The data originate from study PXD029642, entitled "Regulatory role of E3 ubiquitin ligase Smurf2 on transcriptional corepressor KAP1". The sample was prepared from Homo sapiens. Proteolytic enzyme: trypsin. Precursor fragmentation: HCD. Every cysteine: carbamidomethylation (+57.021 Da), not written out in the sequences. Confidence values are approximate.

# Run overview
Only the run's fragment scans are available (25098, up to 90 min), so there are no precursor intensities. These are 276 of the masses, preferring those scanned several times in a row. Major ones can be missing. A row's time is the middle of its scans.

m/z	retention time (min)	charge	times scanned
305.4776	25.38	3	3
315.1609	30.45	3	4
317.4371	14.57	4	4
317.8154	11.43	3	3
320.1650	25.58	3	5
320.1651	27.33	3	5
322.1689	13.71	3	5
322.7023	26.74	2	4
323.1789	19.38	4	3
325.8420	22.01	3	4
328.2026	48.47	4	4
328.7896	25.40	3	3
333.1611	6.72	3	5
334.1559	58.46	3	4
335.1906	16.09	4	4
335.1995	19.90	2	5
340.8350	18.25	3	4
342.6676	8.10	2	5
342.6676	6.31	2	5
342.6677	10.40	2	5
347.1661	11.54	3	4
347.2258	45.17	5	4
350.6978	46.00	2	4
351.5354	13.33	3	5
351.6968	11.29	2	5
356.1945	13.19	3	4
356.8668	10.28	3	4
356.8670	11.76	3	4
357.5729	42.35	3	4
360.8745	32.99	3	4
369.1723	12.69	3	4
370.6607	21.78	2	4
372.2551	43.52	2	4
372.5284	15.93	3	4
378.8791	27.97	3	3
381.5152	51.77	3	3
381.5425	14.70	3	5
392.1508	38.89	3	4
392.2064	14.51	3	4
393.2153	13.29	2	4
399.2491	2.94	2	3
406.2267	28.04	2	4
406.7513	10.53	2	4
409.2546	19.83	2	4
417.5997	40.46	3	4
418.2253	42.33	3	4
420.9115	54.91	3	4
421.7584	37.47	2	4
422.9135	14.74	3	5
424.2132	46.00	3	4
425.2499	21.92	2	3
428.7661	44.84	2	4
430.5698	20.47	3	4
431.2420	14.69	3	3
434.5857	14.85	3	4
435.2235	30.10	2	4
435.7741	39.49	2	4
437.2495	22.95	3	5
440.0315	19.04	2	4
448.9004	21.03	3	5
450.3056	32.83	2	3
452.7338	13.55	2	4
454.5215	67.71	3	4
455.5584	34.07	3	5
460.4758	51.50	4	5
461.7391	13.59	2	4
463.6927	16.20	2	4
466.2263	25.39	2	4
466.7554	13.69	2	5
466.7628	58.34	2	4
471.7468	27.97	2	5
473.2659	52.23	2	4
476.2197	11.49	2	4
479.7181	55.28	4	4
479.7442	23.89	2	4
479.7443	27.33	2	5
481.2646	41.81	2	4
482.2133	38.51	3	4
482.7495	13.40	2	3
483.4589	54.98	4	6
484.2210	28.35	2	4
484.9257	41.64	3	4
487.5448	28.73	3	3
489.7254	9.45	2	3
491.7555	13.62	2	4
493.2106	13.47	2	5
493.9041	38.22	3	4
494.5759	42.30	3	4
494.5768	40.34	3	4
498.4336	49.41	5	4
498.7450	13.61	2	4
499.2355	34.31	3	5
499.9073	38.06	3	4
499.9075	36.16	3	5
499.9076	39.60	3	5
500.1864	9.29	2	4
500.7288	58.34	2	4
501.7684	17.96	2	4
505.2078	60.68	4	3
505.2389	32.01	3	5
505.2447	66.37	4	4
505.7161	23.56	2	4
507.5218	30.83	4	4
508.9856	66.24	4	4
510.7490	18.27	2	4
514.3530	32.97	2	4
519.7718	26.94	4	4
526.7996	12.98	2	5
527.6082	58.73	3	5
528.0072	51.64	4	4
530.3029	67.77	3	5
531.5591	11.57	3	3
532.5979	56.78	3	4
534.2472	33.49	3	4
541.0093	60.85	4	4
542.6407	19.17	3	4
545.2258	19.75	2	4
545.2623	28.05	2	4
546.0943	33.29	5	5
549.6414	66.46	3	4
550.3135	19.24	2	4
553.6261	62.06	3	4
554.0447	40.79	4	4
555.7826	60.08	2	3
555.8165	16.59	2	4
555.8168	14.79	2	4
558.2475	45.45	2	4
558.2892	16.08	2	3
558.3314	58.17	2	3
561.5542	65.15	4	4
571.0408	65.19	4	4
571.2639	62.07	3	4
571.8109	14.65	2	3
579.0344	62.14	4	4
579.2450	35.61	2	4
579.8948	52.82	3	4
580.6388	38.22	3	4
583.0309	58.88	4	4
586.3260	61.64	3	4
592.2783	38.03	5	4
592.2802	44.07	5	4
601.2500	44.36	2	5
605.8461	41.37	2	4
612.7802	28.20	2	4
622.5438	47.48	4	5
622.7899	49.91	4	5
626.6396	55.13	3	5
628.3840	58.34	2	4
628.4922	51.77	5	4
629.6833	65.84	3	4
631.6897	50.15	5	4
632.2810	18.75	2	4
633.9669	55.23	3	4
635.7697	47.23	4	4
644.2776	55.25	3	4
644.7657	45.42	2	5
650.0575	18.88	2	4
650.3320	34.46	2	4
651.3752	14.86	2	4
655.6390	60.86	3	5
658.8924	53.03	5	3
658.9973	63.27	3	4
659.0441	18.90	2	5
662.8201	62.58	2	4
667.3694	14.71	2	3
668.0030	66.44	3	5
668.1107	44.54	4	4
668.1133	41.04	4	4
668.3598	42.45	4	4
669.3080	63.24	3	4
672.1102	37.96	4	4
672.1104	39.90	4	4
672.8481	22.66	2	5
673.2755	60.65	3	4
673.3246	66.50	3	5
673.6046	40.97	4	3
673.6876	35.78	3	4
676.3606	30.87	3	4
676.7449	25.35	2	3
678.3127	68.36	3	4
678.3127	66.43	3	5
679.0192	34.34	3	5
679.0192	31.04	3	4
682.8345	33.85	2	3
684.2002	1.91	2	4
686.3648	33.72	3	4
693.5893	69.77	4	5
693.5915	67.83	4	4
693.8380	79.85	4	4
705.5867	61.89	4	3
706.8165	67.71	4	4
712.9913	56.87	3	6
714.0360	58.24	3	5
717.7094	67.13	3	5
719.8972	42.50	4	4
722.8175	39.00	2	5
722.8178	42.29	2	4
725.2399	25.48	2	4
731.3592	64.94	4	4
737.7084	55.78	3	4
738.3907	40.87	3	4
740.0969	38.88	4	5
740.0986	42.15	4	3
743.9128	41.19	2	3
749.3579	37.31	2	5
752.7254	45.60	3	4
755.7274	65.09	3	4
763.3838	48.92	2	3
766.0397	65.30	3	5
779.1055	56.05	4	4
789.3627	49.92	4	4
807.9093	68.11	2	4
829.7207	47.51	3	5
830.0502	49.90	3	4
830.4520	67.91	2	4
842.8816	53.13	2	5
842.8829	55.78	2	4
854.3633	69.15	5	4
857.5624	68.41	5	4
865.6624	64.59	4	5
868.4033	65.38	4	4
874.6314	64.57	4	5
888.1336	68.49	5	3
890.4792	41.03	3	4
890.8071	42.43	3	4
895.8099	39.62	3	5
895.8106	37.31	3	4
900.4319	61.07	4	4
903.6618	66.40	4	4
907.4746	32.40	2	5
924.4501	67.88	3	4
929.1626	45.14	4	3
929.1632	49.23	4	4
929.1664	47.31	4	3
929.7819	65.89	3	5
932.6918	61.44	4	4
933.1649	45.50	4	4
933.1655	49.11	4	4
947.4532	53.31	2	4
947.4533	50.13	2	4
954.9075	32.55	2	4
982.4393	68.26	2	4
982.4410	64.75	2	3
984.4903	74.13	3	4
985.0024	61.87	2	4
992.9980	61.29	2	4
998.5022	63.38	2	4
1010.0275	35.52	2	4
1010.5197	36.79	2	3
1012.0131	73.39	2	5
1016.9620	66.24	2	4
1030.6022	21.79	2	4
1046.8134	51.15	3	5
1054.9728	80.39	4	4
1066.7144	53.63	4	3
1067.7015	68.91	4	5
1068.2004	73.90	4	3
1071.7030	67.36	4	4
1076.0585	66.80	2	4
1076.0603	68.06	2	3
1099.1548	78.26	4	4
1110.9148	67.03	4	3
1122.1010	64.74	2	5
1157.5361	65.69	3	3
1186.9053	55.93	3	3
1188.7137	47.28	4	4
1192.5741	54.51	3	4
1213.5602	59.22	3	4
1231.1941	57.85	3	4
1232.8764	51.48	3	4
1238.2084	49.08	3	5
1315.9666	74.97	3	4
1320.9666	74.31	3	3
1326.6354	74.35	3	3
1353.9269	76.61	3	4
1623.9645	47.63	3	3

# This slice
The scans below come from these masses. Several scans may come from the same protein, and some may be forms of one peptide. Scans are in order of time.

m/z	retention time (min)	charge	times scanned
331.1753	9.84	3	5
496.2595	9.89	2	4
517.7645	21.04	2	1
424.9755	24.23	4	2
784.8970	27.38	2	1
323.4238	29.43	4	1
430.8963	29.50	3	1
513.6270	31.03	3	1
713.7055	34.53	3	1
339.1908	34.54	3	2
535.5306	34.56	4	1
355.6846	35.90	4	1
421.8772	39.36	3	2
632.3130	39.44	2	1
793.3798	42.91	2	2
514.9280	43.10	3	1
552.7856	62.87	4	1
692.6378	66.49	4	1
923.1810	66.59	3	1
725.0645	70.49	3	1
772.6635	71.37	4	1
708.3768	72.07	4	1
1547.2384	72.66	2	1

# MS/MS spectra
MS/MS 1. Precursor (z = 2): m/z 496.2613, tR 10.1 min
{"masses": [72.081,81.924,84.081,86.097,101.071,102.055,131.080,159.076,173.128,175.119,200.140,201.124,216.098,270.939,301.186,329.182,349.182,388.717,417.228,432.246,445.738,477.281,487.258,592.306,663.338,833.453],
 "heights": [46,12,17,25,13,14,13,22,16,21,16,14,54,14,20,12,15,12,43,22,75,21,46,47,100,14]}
Candidates:
1) TGGLADKSSR | confident, 99%
Fragment ions:
ion	m/z
y6	663.338
y9^2	445.738
b3	216.098
y5	592.306
p-H2O^2	487.258
y8^2	417.228
imm. L/I	86.097
b2	159.076
y4	477.281
y1	175.119
a4	301.186
imm. K-NH3	84.081
y3	349.182
y8	833.453
a2	131.080
b4	329.182
y7^2	388.717

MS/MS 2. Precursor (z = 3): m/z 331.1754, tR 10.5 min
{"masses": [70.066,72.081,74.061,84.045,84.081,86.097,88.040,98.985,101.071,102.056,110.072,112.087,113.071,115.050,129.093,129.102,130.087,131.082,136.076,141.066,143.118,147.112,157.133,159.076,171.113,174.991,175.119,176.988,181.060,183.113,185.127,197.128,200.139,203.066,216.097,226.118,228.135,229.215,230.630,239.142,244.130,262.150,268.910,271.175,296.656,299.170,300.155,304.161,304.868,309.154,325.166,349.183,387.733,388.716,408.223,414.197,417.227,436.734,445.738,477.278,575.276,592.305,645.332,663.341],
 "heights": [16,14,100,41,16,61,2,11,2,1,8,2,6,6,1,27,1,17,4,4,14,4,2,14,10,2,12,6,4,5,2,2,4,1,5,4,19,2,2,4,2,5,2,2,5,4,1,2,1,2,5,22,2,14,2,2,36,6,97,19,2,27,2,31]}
Same neutral mass as scan 1, in a different charge state and at about the same time. The peaks in common include scan 1's y1, y3, y4, y5, y6, y7^2, y8^2 and y9^2.
Candidates:
1) TGGLADKSSR | confident, 99%
Fragment ions:
ion	m/z
a1	74.061
y9^2	445.738
imm. L/I	86.097
y8^2	417.227
y6	663.341
y5	592.305
y3	349.183
y4	477.278
int GGL	228.135
a2	131.082
imm. K-NH3	84.081
b2	159.076
y7^2	388.716
int GL-CO	143.118
y1	175.119
int GL	171.113
y9-H2O^2	436.734
int GG	115.050
y5^2	296.656
y2	262.150
b3	216.097
b2-H2O	141.066
y4^2	239.142
int GGLA	299.170
int LA-CO	157.133
y4-NH3^2	230.630
y6-H2O	645.332
int DK	244.130
int LA	185.127
imm. R-NH3	112.087
y8-H2O^2	408.223
imm. D	88.040
y5-NH3	575.276
int LAD	300.155

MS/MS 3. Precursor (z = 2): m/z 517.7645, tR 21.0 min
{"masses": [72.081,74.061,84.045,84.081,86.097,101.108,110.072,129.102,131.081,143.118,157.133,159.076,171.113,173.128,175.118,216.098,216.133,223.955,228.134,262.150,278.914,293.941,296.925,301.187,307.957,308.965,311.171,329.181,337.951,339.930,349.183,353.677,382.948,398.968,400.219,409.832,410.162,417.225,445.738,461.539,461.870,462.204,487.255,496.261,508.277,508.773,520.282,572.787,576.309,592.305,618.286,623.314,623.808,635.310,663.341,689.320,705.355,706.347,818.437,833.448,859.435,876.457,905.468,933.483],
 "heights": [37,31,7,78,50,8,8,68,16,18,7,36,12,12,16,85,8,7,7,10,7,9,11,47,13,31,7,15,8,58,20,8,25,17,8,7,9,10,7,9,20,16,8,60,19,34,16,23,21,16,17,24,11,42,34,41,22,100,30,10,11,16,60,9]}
Relative to scan 1, this peptide measures about 43.01 Da heavier. Shared peaks include that scan's b2, b3, b4, y1 and y3. Shifted by that mass: that scan's y4 to 520.282, y5 to 635.310, y6 to 706.347, y8 to 876.457.
Candidates:
1) TGGLADK[Carbamyl]SSR | probable, 90%
Fragment ions:
ion	m/z
y6	706.347
b3	216.098
imm. L/I	86.097
a4	301.187
y5	635.310
y6-NH3	689.320
b2	159.076
a1	74.061
y3	349.183
y5-NH3	618.286
y1	175.118
y8	876.457
y4	520.282
a2	131.081
b4	329.181
y2	262.150
b5	400.219
y6^2	353.677
int GGL	228.134
b4-H2O	311.171

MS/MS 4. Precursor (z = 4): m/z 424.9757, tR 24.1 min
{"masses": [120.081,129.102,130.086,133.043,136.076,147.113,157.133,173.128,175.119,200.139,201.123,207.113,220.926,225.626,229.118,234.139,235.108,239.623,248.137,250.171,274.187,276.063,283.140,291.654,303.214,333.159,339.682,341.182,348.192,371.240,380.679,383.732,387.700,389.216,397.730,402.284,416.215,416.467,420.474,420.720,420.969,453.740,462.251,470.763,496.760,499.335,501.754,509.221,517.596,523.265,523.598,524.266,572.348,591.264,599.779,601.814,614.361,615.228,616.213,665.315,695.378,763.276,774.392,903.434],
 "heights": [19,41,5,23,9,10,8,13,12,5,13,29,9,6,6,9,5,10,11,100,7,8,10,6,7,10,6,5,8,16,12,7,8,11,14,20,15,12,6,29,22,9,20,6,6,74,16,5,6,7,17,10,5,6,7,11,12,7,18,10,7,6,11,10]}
Candidates:
1) KASAHSIVECDPVRK | confident, 99%
Fragment ions:
ion	m/z
y4^2	250.171
y4	499.335
y1-H2O	129.102
p-NH3^4	420.720
imm. C(cam)	133.043
p-NH3^4+i	420.969
b9^2	462.251
y3	402.284
y14^3	523.598
y8^2	501.754
b8^2	397.730
int SI-CO	173.128
int SI	201.123
y5	614.361
y10^2	601.814
b5^2	248.137
b8-NH3^2	389.216
y6	774.392
b6-NH3^2	283.140
y1	147.113
y7	903.434
b5-NH3^2	239.623
b9-NH3^2	453.740
b7^2	348.192
int CD	276.063
y6^2	387.700
y2	303.214
b11^2	599.779
b7	695.378
b11-NH3^2	591.264
p-H2O^4	420.474
b14^3	517.596
b7-NH3^2	339.682
b6^2	291.654
int VE	229.118
y1-NH3	130.086
b2	200.139
b4-NH3	341.182

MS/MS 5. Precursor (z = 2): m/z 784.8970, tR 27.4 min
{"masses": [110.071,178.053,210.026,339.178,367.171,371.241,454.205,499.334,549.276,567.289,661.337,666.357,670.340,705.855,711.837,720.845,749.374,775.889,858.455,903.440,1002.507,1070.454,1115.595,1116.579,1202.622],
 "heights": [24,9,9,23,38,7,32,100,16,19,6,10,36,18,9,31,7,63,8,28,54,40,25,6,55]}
Against scan 4, the neutral mass is about 128.09 Da lighter. The peaks in common include scan 4's y4 and y7. Shifted by that mass: scan 4's b7 to 567.289 (b6 here).
Candidates:
1) ASAHSIVECDPVRK | confident, 99%
Fragment ions:
ion	m/z
y4	499.334
p-H2O^2	775.889
y10	1202.622
y8	1002.507
b10	1070.454
b4	367.171
y11^2	670.340
b5	454.205
y7	903.440
y9	1115.595
imm. H	110.071
a4	339.178
b6	567.289
y12^2	705.855
b6-H2O	549.276
b7	666.357
b13^2	711.837
y13^2	749.374
y11-H2O^2	661.337

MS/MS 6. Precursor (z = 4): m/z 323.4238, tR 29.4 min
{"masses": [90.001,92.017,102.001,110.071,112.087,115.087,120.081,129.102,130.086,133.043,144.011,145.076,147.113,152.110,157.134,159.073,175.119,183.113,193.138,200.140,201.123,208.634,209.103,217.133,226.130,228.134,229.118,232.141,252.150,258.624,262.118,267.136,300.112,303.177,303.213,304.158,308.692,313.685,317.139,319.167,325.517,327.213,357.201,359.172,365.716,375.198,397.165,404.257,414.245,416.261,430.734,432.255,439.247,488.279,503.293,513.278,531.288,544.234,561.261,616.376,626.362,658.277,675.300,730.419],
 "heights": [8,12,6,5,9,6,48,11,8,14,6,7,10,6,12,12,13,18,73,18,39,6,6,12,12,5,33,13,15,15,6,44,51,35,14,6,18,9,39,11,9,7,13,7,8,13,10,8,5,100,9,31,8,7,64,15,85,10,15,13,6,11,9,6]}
Candidates:
1) CRPFNLAERK | confident, 99%
Fragment ions:
ion	m/z
y4	503.293
b2-NH3	300.112
imm. F	120.081
b2	317.139
y3	432.255
y5^2	308.692
int NL-CO	200.140
y4^2	252.150
b4	561.261
y2	303.213
a1	133.043
y6-NH3^2	357.201
y5	616.376
b2^2	159.073
y1-H2O	129.102
p-NH3^4	319.167
b5-NH3	658.277
b3-NH3	397.165
y1	147.113
b4-NH3	544.234
y7-NH3^2	430.734
b5	675.300
imm. R-NH3	112.087
y8^3	325.517
y7^2	439.247
y6^2	365.716
y1-NH3	130.086
int PFN	359.172
int FN	262.118
y2^2	152.110
y6	730.419
y3-H2O	414.245
int NL	228.134

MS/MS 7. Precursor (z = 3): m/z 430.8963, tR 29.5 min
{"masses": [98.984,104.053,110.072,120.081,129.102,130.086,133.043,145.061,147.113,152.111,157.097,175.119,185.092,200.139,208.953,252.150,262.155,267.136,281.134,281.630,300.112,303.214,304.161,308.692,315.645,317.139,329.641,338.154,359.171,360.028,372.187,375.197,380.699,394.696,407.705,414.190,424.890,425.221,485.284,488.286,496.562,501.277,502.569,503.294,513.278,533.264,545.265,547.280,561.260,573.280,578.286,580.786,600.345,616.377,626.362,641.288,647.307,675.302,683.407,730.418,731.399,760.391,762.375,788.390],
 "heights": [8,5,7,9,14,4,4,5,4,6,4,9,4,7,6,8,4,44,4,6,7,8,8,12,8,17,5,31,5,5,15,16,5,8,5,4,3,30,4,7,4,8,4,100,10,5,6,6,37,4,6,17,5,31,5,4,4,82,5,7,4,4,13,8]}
Same neutral mass as scan 6, at another charge and at about the same time. Shared peaks include scan 6's y1, y2, y2^2, y4, y4^2, y5, y5^2 and y6.
Candidates:
1) CRPFNLAERK | confident, 99%
Fragment ions:
ion	m/z
y4	503.294
b5	675.302
b4	561.260
b5^2	338.154
y5	616.377
p-NH3^3	425.221
b2	317.139
y1-H2O	129.102
y5^2	308.692
imm. F	120.081
b6	788.390
y4^2	252.150
y2	303.214
b6^2	394.696
b2-NH3	300.112
y6	730.418
y2^2	152.111
b5-NH3^2	329.641
a4	533.264
int PFN	359.171
y1-NH3	130.086
y1	147.113
a6	760.391
y4-H2O	485.284
a1	133.043
b4^2	281.134
a5	647.307
b3	414.190
p-H2O^3	424.890

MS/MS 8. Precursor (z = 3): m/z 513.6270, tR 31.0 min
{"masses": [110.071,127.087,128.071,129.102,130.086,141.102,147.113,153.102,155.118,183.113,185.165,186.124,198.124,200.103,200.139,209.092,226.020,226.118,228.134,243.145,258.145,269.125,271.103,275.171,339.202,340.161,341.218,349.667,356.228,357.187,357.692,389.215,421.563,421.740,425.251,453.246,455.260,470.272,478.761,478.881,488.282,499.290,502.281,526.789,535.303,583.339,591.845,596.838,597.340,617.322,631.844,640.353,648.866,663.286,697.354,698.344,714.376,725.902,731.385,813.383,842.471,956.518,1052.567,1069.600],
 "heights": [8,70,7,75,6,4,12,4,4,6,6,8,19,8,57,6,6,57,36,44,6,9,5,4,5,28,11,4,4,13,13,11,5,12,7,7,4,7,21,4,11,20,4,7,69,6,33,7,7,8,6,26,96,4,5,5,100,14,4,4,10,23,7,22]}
Candidates:
1) AK[Carbamyl]NILNKPEVNQK | probable, 85%
Fragment ions:
ion	m/z
y6	714.376
y11^2	648.866
y1-H2O	129.102
y9^2	535.303
b2-NH3	226.118
int NI-CO	200.139
b2	243.145
int NI	228.134
y10^2	591.845
b3-NH3	340.161
y11-NH3^2	640.353
y8	956.518
y9	1069.600
y8^2	478.761
y12-NH3^2	725.902
y6^2	357.692
b3	357.187
y7^2	421.740
y1	147.113
y4	488.282
y3	389.215
int NIL	341.218
y7	842.471
y5	617.322
b4-NH3	453.246
b4	470.272
y9-NH3^2	526.789
y9-NH3	1052.567
y1-NH3	130.086
y2-NH3	258.145
y6-NH3	697.354
int LNK	356.228
y2	275.171
int NILN	455.260

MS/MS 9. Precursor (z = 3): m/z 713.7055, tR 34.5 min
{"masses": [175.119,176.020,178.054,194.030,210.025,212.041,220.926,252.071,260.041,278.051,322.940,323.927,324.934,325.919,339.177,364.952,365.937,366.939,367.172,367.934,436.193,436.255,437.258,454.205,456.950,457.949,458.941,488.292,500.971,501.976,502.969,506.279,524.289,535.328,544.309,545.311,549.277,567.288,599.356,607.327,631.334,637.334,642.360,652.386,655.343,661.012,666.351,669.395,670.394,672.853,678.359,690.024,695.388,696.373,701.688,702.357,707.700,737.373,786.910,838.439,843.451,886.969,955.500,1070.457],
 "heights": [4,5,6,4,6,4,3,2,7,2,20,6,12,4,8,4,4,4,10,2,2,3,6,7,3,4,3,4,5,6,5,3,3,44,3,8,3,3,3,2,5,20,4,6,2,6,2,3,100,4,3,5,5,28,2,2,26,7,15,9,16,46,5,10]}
Compared with scan 5, this peptide measures about 570.32 Da heavier. The peaks in common include scan 5's b4, b5, b6, b7 and b10. Moved by the same mass, divided by the ion's charge: scan 5's y11^2 to 955.500 (y16^2 here).
Candidates:
1) ASAHSIVECDPVRKEVSVR | probable, 90%
Fragment ions:
ion	m/z
y15^2	886.969
y9^2	535.328
p-H2O^3	707.700
y16^3	637.334
y14^2	843.451
y13^2	786.910
b4	367.172
b10	1070.457
a4	339.177
y12^2	737.373
b5	454.205
y17^3	661.012
y16^2	955.500
y18^3	690.024
y11^2	672.853
y1	175.119
b6-H2O	549.277
b6	567.288
b7	666.351
b5-H2O	436.193

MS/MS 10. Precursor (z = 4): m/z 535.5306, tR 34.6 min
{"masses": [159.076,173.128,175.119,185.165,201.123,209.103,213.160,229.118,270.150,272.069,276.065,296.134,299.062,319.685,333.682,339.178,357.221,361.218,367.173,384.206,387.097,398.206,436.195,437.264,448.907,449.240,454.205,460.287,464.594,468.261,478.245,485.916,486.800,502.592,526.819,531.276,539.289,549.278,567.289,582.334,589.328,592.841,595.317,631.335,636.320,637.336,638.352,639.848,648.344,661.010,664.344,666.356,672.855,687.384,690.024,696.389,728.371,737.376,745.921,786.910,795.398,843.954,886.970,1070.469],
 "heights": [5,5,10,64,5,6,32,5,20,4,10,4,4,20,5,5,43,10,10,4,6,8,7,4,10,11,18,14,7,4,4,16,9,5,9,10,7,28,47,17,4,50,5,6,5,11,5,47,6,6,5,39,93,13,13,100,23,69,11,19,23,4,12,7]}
The same neutral mass as scan 9, at another charge and at about the same time. Recurring here: scan 9's y1, y11^2, y12^2, y13^2, y15^2, y16^3, y17^3 and y18^3.
Candidates:
1) ASAHSIVECDPVRKEVSVR | confident, 99%
Fragment ions:
ion	m/z
y11^2	672.855
y12^2	737.376
int IV-CO	185.165
y10^2	592.841
b6	567.289
y9^3	357.221
b7	666.356
int IV	213.160
b6-H2O	549.278
b8	795.398
y12-H2O^2	728.371
y13^2	786.910
b5	454.205
y4	460.287
y18^3	690.024
y15^2	886.970
y11^3+i	449.240
y16^3	637.336
y11^3	448.907
y1	175.119
int CD	276.065
y3	361.218
b4	367.173
p-NH3^4	531.276
y8^2	486.800
y9-NH3^2	526.819
b8^2	398.206
a6	539.289
b5-H2O	436.195
b7-H2O	648.344
y17^3	661.010
int AH	209.103
int VE	229.118
b7^2	333.682
a4	339.178
int SI	201.123
int SI-CO	173.128
b2	159.076
y11-NH3^2	664.344
int SAH	296.134
y7^2	437.264
y5	589.328

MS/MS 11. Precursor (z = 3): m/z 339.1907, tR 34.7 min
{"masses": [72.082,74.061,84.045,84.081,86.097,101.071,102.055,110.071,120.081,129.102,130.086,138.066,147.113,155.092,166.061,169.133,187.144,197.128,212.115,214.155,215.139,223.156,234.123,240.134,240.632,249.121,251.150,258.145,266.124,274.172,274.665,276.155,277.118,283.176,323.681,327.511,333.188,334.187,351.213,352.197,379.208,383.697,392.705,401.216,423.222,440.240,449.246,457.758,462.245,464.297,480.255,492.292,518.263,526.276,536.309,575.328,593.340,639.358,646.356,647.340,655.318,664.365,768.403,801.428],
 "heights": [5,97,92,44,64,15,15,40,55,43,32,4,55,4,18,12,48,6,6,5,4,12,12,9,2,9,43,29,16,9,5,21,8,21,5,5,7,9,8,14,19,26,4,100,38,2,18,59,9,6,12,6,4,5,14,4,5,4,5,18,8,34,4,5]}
Candidates:
1) TLHQIFEK | confident, 99%
Fragment ions:
ion	m/z
y6^2	401.216
y1^2	74.061
imm. E-H2O	84.045
imm. L/I	86.097
y7^2	457.758
y1	147.113
imm. F	120.081
a2	187.144
imm. K-NH3	84.081
y1-H2O	129.102
int LH	251.150
imm. H	110.071
y3	423.222
y5	664.365
y1-NH3	130.086
y2-H2O	258.145
y2	276.155
int LHQ	379.208
y7-NH3^2	449.246
y5-NH3	647.340
int HQ	266.124
imm. Q	101.071
imm. E	102.055
b3	352.197
y4	536.309
b4	480.255
int LH-CO	223.156
b3-H2O	334.187
b4-H2O	462.245
int FE-CO	249.121
int FE	277.118
p-H2O^3	333.188
y3^2	212.115
b2-H2O	197.128
int LHQI	492.292
b5	593.340
y5-H2O^2	323.681
int HQIF	526.276
y6	801.428
y5-H2O	646.356
y6-NH3^2	392.705
int QIFE	518.263
b5-H2O	575.328
b2	215.139
b4^2	240.632

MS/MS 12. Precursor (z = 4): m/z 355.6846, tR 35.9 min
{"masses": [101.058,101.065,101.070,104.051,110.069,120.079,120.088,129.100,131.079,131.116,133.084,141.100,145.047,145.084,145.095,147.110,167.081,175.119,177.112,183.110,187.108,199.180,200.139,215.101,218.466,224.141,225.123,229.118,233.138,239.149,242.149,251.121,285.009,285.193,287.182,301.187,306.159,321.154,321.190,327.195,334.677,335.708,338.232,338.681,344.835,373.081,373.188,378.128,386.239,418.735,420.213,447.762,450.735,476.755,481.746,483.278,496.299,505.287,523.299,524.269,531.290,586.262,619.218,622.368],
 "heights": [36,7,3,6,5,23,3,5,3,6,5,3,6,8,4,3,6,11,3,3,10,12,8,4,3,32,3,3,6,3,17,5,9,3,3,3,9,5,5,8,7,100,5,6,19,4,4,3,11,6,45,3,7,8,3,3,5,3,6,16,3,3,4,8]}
Candidates:
1) LQMFDDPRNKR | confident, 99%
Fragment ions:
ion	m/z
y5^2	335.708
y5^3	224.141
imm. F	120.079
b2	242.149
y8^2	524.269
y1	175.119
y5-NH3^2	327.195
y7^2	450.735
imm. M	104.051
int PRNK	496.299
b3	373.188
y4^2	287.182
b2-NH3	225.123
int FDD	378.128
imm. Q	101.070

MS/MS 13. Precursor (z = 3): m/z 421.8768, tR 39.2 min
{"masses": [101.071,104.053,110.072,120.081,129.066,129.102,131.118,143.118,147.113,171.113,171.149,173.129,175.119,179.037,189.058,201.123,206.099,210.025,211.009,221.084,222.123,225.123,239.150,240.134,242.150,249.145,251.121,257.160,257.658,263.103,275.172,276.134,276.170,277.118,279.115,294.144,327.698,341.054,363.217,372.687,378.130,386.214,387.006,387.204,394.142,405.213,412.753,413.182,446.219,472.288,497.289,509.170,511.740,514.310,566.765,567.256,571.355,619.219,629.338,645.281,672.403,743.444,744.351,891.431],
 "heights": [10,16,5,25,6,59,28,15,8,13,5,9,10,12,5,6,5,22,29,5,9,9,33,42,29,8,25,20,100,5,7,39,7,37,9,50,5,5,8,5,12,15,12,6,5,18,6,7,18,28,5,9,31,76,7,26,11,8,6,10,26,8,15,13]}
Relative to scan 12, this peptide measures about 156.10 Da lighter. Shared peaks include that scan's b2. Moved by the same mass, divided by the ion's charge: that scan's y5^2 to 257.658 (y4^2 here), y7^2 to 372.687 (y6^2 here), y8^2 to 446.219 (y7^2 here).
Candidates:
1) LQMFDDPRNK | confident, 99%
Fragment ions:
ion	m/z
y4^2	257.658
y4	514.310
y1-H2O	129.102
y8^2	511.740
b2	242.150
y9-NH3^2	567.256
imm. F	120.081
y7^2	446.219
imm. M	104.053
y7	891.431
int FDD	378.130
imm. Q	101.071
b2-NH3	225.123
int MFDD	509.170
y4-NH3^2	249.145
y1	147.113
y9-H2O^2	566.765
y5	629.338
int MFD	394.142
y6^2	372.687

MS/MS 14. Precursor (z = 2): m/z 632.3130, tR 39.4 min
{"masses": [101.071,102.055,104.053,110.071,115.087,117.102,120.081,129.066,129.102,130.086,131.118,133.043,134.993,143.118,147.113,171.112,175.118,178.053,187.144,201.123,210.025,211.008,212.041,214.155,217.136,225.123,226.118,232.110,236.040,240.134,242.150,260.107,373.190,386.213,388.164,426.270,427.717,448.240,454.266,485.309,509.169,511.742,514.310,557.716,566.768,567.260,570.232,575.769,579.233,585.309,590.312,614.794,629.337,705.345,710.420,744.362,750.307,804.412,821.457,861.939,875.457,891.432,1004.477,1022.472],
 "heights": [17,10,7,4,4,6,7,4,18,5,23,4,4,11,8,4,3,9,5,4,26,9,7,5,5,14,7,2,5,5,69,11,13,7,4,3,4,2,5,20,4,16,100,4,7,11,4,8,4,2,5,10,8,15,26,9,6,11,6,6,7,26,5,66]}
The same neutral mass as scan 13, in a different charge state and at about the same time. The peaks in common include that scan's b2, y1, y4, y5, y7 and y8^2.
Candidates:
1) LQMFDDPRNK | confident, 99%
Fragment ions:
ion	m/z
y4	514.310
b2	242.150
y8	1022.472
y7	891.432
y1-H2O	129.102
imm. Q	101.071
y8^2	511.742
b2-NH3	225.123
b3	373.190
y9-NH3^2	567.260
int QM	260.107
y6	744.362
y1	147.113
y5	629.337
y9^2	575.769
imm. M	104.053
imm. F	120.081
y9-H2O^2	566.768
b6	750.307
y1-NH3	130.086
a2	214.155
int MFDD	509.169
int QM-CO	232.110

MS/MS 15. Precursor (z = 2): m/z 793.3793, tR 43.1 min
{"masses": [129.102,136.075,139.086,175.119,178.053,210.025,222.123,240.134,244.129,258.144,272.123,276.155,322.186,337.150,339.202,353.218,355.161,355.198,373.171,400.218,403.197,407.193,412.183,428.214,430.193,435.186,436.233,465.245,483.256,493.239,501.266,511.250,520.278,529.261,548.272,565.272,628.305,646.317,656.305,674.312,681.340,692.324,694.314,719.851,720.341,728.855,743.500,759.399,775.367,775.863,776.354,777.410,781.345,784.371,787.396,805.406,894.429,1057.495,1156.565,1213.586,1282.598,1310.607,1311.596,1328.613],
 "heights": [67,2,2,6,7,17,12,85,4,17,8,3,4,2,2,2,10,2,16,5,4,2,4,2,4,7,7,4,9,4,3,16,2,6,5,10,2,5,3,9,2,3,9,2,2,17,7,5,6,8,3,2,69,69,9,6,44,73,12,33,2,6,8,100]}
Candidates:
1) EKN[Deamidated]GVYISEENFR | confident, 99%
Fragment ions:
ion	m/z
y11	1328.613
b2-H2O	240.134
y8	1057.495
p-H2O^2	784.371
y6	781.345
y7	894.429
y10	1213.586
b2	258.144
y12^2	728.855
b3	373.171
y9	1156.565
b3-H2O	355.161
y4	565.272
y5	694.314
b7-H2O	787.396
b6-H2O	674.312
int N[Deamidated]GV	272.123
y3	436.233
int N[Deamidated]GVY	435.186
y11-H2O	1310.607
y1	175.119
b5	529.261
b7	805.406
int KN[Deamidated]GV	400.218
b4	430.193
b4-H2O	412.183
y2	322.186
int KN[Deamidated]	244.129
b6	692.324
a5	501.266
y12-H2O^2	719.851
y12-NH3^2	720.341
imm. Y	136.075
a7	777.410

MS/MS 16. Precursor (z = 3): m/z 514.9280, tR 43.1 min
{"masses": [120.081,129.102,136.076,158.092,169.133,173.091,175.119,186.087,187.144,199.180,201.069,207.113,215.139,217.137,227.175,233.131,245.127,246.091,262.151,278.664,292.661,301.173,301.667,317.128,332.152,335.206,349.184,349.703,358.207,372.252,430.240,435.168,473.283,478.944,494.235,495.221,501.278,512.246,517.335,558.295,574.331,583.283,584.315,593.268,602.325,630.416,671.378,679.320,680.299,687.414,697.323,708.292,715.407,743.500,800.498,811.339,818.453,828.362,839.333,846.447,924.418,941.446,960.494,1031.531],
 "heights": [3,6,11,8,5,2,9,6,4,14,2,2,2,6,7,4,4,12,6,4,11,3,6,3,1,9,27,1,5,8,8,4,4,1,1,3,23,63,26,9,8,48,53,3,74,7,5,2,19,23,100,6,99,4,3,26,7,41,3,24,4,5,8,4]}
Candidates:
1) RTTAATLMNAYSSR | confident, 99%
Fragment ions:
ion	m/z
y6	697.323
b7	715.407
b6	602.325
y4	512.246
b6-H2O	584.315
y5	583.283
y7	828.362
y3	349.184
y7-NH3	811.339
b8	846.447
a7	687.414
b5	501.278
y6-NH3	680.299
int MN	246.091
b6-H2O^2	292.661
imm. Y	136.076
y1	175.119
y1-NH3	158.092
b4	430.240
a6	574.331
b9	960.494
a8	818.453
b6^2	301.667
int NA	186.087
y2	262.151
b7^2	358.207
y8	941.446
y8-NH3	924.418
b10	1031.531
int TL-CO	187.144
a5	473.283
y2-NH3	245.127
y4-NH3	495.221
int MNA	317.128
int TL	215.139
b4-NH3^2	207.113
int TA	173.091
y6-H2O	679.320
y3-NH3	332.152
y4-H2O	494.235

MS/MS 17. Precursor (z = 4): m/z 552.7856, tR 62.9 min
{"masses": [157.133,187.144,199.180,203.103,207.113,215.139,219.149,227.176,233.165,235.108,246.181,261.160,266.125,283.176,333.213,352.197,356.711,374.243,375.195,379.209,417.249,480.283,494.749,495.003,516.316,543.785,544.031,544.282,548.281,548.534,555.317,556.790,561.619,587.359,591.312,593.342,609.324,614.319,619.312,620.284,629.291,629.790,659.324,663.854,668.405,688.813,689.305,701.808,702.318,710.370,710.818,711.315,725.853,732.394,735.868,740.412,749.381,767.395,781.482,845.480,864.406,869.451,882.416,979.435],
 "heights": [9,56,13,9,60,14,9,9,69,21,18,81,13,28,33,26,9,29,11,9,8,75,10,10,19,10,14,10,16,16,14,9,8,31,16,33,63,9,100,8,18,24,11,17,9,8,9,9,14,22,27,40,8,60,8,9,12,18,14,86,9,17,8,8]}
Relative to scan 11, the neutral mass is about 1192.56 Da heavier. Shared peaks include scan 11's b2, b3 and b5.
Candidates:
1) TLHQIFEKLTDN[Deamidated]GTEFSVK | confident, 98%
Fragment ions:
ion	m/z
y4	480.283
y5	609.324
a2	187.144
b5	593.342
y3	333.213
b3	352.197
y6	710.370
y2	246.181
y7	767.395
b7	869.451
b11^2	663.854
p-NH3^4	548.534
y5-H2O	591.312
p-H2O^4	548.281
b2	215.139
y7-H2O	749.381
y7-H2O^2	375.195
b6	740.412
y8-H2O	864.406
int LHQ	379.209
y9-H2O	979.435
y8	882.416
y13-H2O^2	725.853

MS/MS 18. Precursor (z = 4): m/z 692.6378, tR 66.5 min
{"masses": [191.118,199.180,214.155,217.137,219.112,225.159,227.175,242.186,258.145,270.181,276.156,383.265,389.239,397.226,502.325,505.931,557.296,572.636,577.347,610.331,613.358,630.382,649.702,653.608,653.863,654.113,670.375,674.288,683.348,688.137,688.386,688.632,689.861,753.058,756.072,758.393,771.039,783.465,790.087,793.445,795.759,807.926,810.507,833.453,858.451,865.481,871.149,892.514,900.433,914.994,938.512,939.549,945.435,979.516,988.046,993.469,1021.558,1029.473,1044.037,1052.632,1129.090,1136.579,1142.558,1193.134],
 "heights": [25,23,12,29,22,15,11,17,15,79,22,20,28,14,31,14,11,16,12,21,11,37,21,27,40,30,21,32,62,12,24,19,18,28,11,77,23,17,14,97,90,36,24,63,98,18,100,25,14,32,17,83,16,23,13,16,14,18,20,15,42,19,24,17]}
Candidates:
1) GVIIKGLEEITVHNKDEVYQILEK | confident, 99%
Fragment ions:
ion	m/z
y22^3	871.149
y14^2	858.451
y6	793.445
y20^3	795.759
b9	939.549
b3	270.181
y12^2	758.393
y21^3	833.453
y19^2	1129.090
y5	630.382
y13^2	807.926
y15^2	914.994
y4	502.325
y19^3	753.058
y3	389.239
y7	892.514
b8	810.507
p-NH3^4	688.386
y16^2	979.516
int II-CO	199.180
y2	276.156
y15^3	610.331
b4	383.265
y17^2	1044.037
p-NH3^4+i	688.632
y9	1136.579
y11^2	689.861
b16-NH3^2	865.481
y20^2	1193.134
b17^2	938.512
a3	242.186
y14^3	572.636
y2-H2O	258.145
b10	1052.632
y6^2	397.226
y12^3	505.931
y8	1021.558
b18^2	988.046
p-H2O^4	688.137
b11^2	577.347
y5-NH3	613.358
b20^3	756.072
int II	227.175

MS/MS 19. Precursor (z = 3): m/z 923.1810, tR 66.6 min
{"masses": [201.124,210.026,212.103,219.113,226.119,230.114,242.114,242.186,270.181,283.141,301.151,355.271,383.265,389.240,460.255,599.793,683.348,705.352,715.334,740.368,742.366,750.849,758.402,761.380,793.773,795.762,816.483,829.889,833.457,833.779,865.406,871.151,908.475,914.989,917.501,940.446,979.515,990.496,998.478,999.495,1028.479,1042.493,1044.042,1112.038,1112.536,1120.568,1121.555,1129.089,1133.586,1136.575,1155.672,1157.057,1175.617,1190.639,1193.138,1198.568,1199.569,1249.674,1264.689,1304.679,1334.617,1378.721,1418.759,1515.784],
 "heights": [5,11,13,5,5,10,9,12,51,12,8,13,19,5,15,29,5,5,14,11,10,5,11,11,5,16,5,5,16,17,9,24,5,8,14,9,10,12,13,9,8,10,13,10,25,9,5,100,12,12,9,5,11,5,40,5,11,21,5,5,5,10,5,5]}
Same neutral mass as scan 18, at another charge and at about the same time. Shared peaks include scan 18's y12^2, y15^2, y16^2, y17^2, y19^2, y20^2, y21^3 and y22^3.
Candidates:
1) GVIIKGLEEITVHNKDEVYQILEK | confident, 99%
Fragment ions:
ion	m/z
y19^2	1129.089
b3	270.181
y20^2	1193.138
y22^3	871.151
y21^2	1249.674
b4	383.265
y21^3	833.457
p-NH3^3	917.501
a4	355.271
y17^2	1044.042
b20^2	1133.586
a3	242.186
y9	1136.575
y12^2	758.402
y16^2	979.515
y11	1378.721
y19-NH3^2	1120.568
y15^2	914.989
y12	1515.784
y3	389.240
y10	1264.689
int TV	201.124
b15^2	816.483

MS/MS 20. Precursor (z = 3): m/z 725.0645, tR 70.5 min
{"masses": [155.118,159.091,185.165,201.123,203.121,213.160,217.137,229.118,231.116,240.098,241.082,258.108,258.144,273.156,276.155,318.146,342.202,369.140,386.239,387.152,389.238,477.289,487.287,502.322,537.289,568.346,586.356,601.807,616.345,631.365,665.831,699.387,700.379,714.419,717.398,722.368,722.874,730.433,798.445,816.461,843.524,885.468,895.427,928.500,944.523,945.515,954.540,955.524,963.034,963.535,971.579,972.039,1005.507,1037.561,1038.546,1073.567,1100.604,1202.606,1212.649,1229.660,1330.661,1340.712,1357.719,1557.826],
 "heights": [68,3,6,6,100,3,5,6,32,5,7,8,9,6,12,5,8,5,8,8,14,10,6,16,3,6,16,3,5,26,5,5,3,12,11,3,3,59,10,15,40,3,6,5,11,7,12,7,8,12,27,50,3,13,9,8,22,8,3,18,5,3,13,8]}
Candidates:
1) VMSGKLTVQEEQIVELIEK | confident, 99%
Fragment ions:
ion	m/z
a2	203.121
y6	730.433
y17^2	972.039
y7	843.524
b2	231.116
y8	971.579
y5	631.365
y9	1100.604
y10	1229.660
y4	502.322
b8	816.461
y3	389.238
y18^2	1037.561
y11	1357.719
y2	276.155
y8-NH3	954.540
y17-NH3^2	963.535
b7	717.398
b9	944.523
b8-H2O	798.445
y8-H2O^2	477.289
y2-H2O	258.144
b11	1202.606
int SGKL	386.239
b10	1073.567
y17-H2O^2	963.034
int IVE	342.202
int QE	258.108
int QEE	387.152
y13	1557.826
int SGK	273.156
int IV-CO	185.165
int VE	229.118
int TV	201.123
int QE-H2O	240.098
b12^2	665.831
b3	318.146
b12	1330.661
int QEE-H2O	369.140
b6	616.345
b7-H2O	699.387
b13^2+i	722.874
b11^2	601.807
y10-NH3	1212.649
y11-NH3	1340.712
int IV	213.160
b10^2	537.289
b13^2	722.368
b7-NH3	700.379

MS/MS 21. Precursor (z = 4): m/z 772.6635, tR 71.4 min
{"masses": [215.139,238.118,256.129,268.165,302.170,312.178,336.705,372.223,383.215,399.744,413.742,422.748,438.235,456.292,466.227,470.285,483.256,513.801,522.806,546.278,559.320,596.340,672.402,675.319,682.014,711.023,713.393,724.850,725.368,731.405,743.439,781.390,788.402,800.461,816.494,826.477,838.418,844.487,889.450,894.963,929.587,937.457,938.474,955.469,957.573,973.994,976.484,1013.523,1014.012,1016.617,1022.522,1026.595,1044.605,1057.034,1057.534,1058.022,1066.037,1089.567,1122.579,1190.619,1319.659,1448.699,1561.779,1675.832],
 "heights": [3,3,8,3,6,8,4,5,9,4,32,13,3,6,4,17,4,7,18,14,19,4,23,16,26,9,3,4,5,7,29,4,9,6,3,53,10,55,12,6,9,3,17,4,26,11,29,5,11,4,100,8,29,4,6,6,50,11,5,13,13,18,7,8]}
Candidates:
1) TRTSIIATISPASLNLEETLSTLEYAHR | confident, 99%
Fragment ions:
ion	m/z
y18^2	1022.522
b8	844.487
b8-H2O	826.477
y19^2	1066.037
b8-H2O^2	413.742
b7	743.439
b10	1044.605
y8	976.484
b9	957.573
y18^3	682.014
b6	672.402
b5	559.320
b10^2	522.806
y12	1448.699
y16^2	938.474
b9-H2O^2	470.285
y5	675.319
y4	546.278
y10	1190.619
b8^2	422.748
y11	1319.659
y7	889.450
y9	1089.567
y18-NH3^2	1014.012
y17^2	973.994
y14^2	838.418
y6	788.402
y3	383.215
y19^3	711.023
y2	312.178
int SPA	256.129
y14	1675.832
b10-H2O	1026.595
b10-H2O^2	513.801
y13	1561.779
y19-H2O^2+i	1057.534
int TSI	302.170
y15^2	894.963
y18-H2O^2	1013.523
b7^2	372.223
y20^2	1122.579
int PASLNL	596.340
y13^2	781.390
int PASLN	483.256
y12^2	724.850
y19-H2O^2	1057.034
b6^2	336.705
int SPA-H2O	238.118
a8	816.494
int TI	215.139

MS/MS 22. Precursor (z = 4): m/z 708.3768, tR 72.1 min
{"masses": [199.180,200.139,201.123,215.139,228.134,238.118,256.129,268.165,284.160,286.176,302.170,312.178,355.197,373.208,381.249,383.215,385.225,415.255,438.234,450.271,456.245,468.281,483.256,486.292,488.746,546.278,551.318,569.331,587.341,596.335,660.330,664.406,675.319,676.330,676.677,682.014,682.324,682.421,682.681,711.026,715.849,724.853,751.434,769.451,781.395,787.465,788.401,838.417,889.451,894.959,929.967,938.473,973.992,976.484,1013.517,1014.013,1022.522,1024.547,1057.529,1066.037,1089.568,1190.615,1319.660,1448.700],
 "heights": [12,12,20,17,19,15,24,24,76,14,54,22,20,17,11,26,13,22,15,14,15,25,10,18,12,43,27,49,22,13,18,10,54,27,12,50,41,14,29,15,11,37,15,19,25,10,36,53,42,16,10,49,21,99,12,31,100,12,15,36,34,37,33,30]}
Relative to scan 21, the neutral mass is about 257.15 Da lighter. Shared peaks include scan 21's y14^2, y15^2, y16^2, y17^2, y18^2, y18^3, y19^2 and y19^3. Moved by the same mass: that scan's b5 to 302.170 (b3 here), b6 to 415.255 (b4 here), b7 to 486.292 (b5 here), b8 to 587.341 (b6 here).
Candidates:
1) TSIIATISPASLNLEETLSTLEYAHR | confident, 99%
Fragment ions:
ion	m/z
y18^2	1022.522
y8	976.484
b3-H2O	284.160
b3	302.170
y5	675.319
y14^2	838.417
y18^3	682.014
b6-H2O	569.331
y16^2	938.473
y4	546.278
y7	889.451
y10	1190.615
y12^2	724.853
y6	788.401
y19^2	1066.037
y9	1089.568
y11	1319.660
y18-NH3^2	1014.013
y12	1448.700
y3	383.215
b5-H2O	468.281
y13^2	781.395
int IAT-H2O	268.165
int SPA	256.129
b4	415.255
y2	312.178
b6	587.341
y17^2	973.992
int SI	201.123
int LN	228.134
b8-H2O	769.451
b5	486.292
y11^2	660.330
int ATIS	373.208
int TI	215.139
y15^2	894.959
y19^3	711.026
y19-NH3^2	1057.529
int SPA-H2O	238.118
int IAT	286.176
int PASLNL	596.335
y8^2	488.746
y18-H2O^2	1013.517
int LN-CO	200.139
y12-H2O^2	715.849
int PASLN	483.256
y16-NH3^2	929.967

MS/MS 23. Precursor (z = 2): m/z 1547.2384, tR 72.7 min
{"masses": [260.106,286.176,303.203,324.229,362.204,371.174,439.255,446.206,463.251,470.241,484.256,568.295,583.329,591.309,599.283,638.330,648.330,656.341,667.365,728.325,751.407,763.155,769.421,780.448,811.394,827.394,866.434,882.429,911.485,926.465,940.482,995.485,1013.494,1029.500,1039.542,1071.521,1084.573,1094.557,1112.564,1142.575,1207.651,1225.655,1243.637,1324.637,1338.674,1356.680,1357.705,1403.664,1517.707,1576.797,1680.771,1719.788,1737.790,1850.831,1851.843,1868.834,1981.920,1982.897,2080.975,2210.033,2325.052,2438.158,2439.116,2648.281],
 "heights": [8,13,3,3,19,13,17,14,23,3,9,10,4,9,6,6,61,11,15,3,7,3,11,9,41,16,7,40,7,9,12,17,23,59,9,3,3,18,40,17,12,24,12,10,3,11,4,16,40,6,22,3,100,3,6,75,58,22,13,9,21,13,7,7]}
Candidates:
1) SVVCPILDEVIMGYNCTIFAYGQTGTGK | confident, 99%
Fragment ions:
ion	m/z
y16	1737.790
y17	1868.834
y7	648.330
y10	1029.500
y18	1981.920
y8	811.394
y9	882.429
b10	1112.564
y14	1517.707
b11	1225.655
b9	1013.494
y5	463.251
y15	1680.771
y21	2325.052
y4	362.204
b10-H2O	1094.557
int PILD	439.255
b9-H2O	995.485
y11	1142.575
y13	1403.664
int PILDEV	667.365
b4	446.206
y22	2438.158
b3	286.176
int CPI	371.174
y19	2080.975
y12	1243.637
b11-H2O	1207.651
b7	769.421
b6	656.341
b12	1356.680
y24^2	1324.637
int PILDE	568.295
y6	591.309
y20	2210.033
int CPIL	484.256
int VC	260.106
b8-H2O	866.434
b7-H2O	751.407
y24	2648.281
b16+i	1851.843
b14	1576.797
b6-H2O	638.330
a10	1084.573
int VCPI	470.241
b16	1850.831
y16-H2O	1719.788
b12-H2O	1338.674
int PIL	324.229

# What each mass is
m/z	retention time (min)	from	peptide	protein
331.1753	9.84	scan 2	TGGLADKSSR	KIF11
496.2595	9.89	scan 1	TGGLADKSSR	KIF11
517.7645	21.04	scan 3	TGGLADK[Carbamyl]SSR	KIF11
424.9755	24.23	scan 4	KASAHSIVECDPVRK	KIF11
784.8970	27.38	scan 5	ASAHSIVECDPVRK	KIF11
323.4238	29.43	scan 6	CRPFNLAERK	KIF11
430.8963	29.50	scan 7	CRPFNLAERK	KIF11
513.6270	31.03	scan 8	AK[Carbamyl]NILNKPEVNQK	KIF11
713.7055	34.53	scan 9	ASAHSIVECDPVRKEVSVR	KIF11
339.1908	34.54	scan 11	TLHQIFEK	KIF11
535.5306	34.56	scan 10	ASAHSIVECDPVRKEVSVR	KIF11
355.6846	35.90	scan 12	LQMFDDPRNKR	KIF11
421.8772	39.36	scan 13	LQMFDDPRNK	KIF11
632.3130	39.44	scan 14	LQMFDDPRNK	KIF11
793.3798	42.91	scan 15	EKN[Deamidated]GVYISEENFR	KIF11
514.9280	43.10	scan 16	RTTAATLMNAYSSR	KIF11
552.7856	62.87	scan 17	TLHQIFEKLTDN[Deamidated]GTEFSVK	KIF11
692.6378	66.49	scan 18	GVIIKGLEEITVHNKDEVYQILEK	KIF11
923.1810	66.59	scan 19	GVIIKGLEEITVHNKDEVYQILEK	KIF11
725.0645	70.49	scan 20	VMSGKLTVQEEQIVELIEK	KIF11
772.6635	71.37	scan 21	TRTSIIATISPASLNLEETLSTLEYAHR	KIF11
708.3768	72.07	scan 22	TSIIATISPASLNLEETLSTLEYAHR	KIF11
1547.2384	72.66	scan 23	SVVCPILDEVIMGYNCTIFAYGQTGTGK	KIF11

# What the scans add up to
- Scans 1, 2, 3, 4, 5, 6, 7, 8, 9, 10, 11, 12, 13, 14, 15, 16, 17, 18, 19, 20, 21, 22 and 23: 17 peptides of Kinesin-like protein KIF11 (KIF11, P52732). These scans cover residues 25-63, 84-111, 139-157, 182-216, 221-234, 328-368 and 394-425 of its 1056 residues.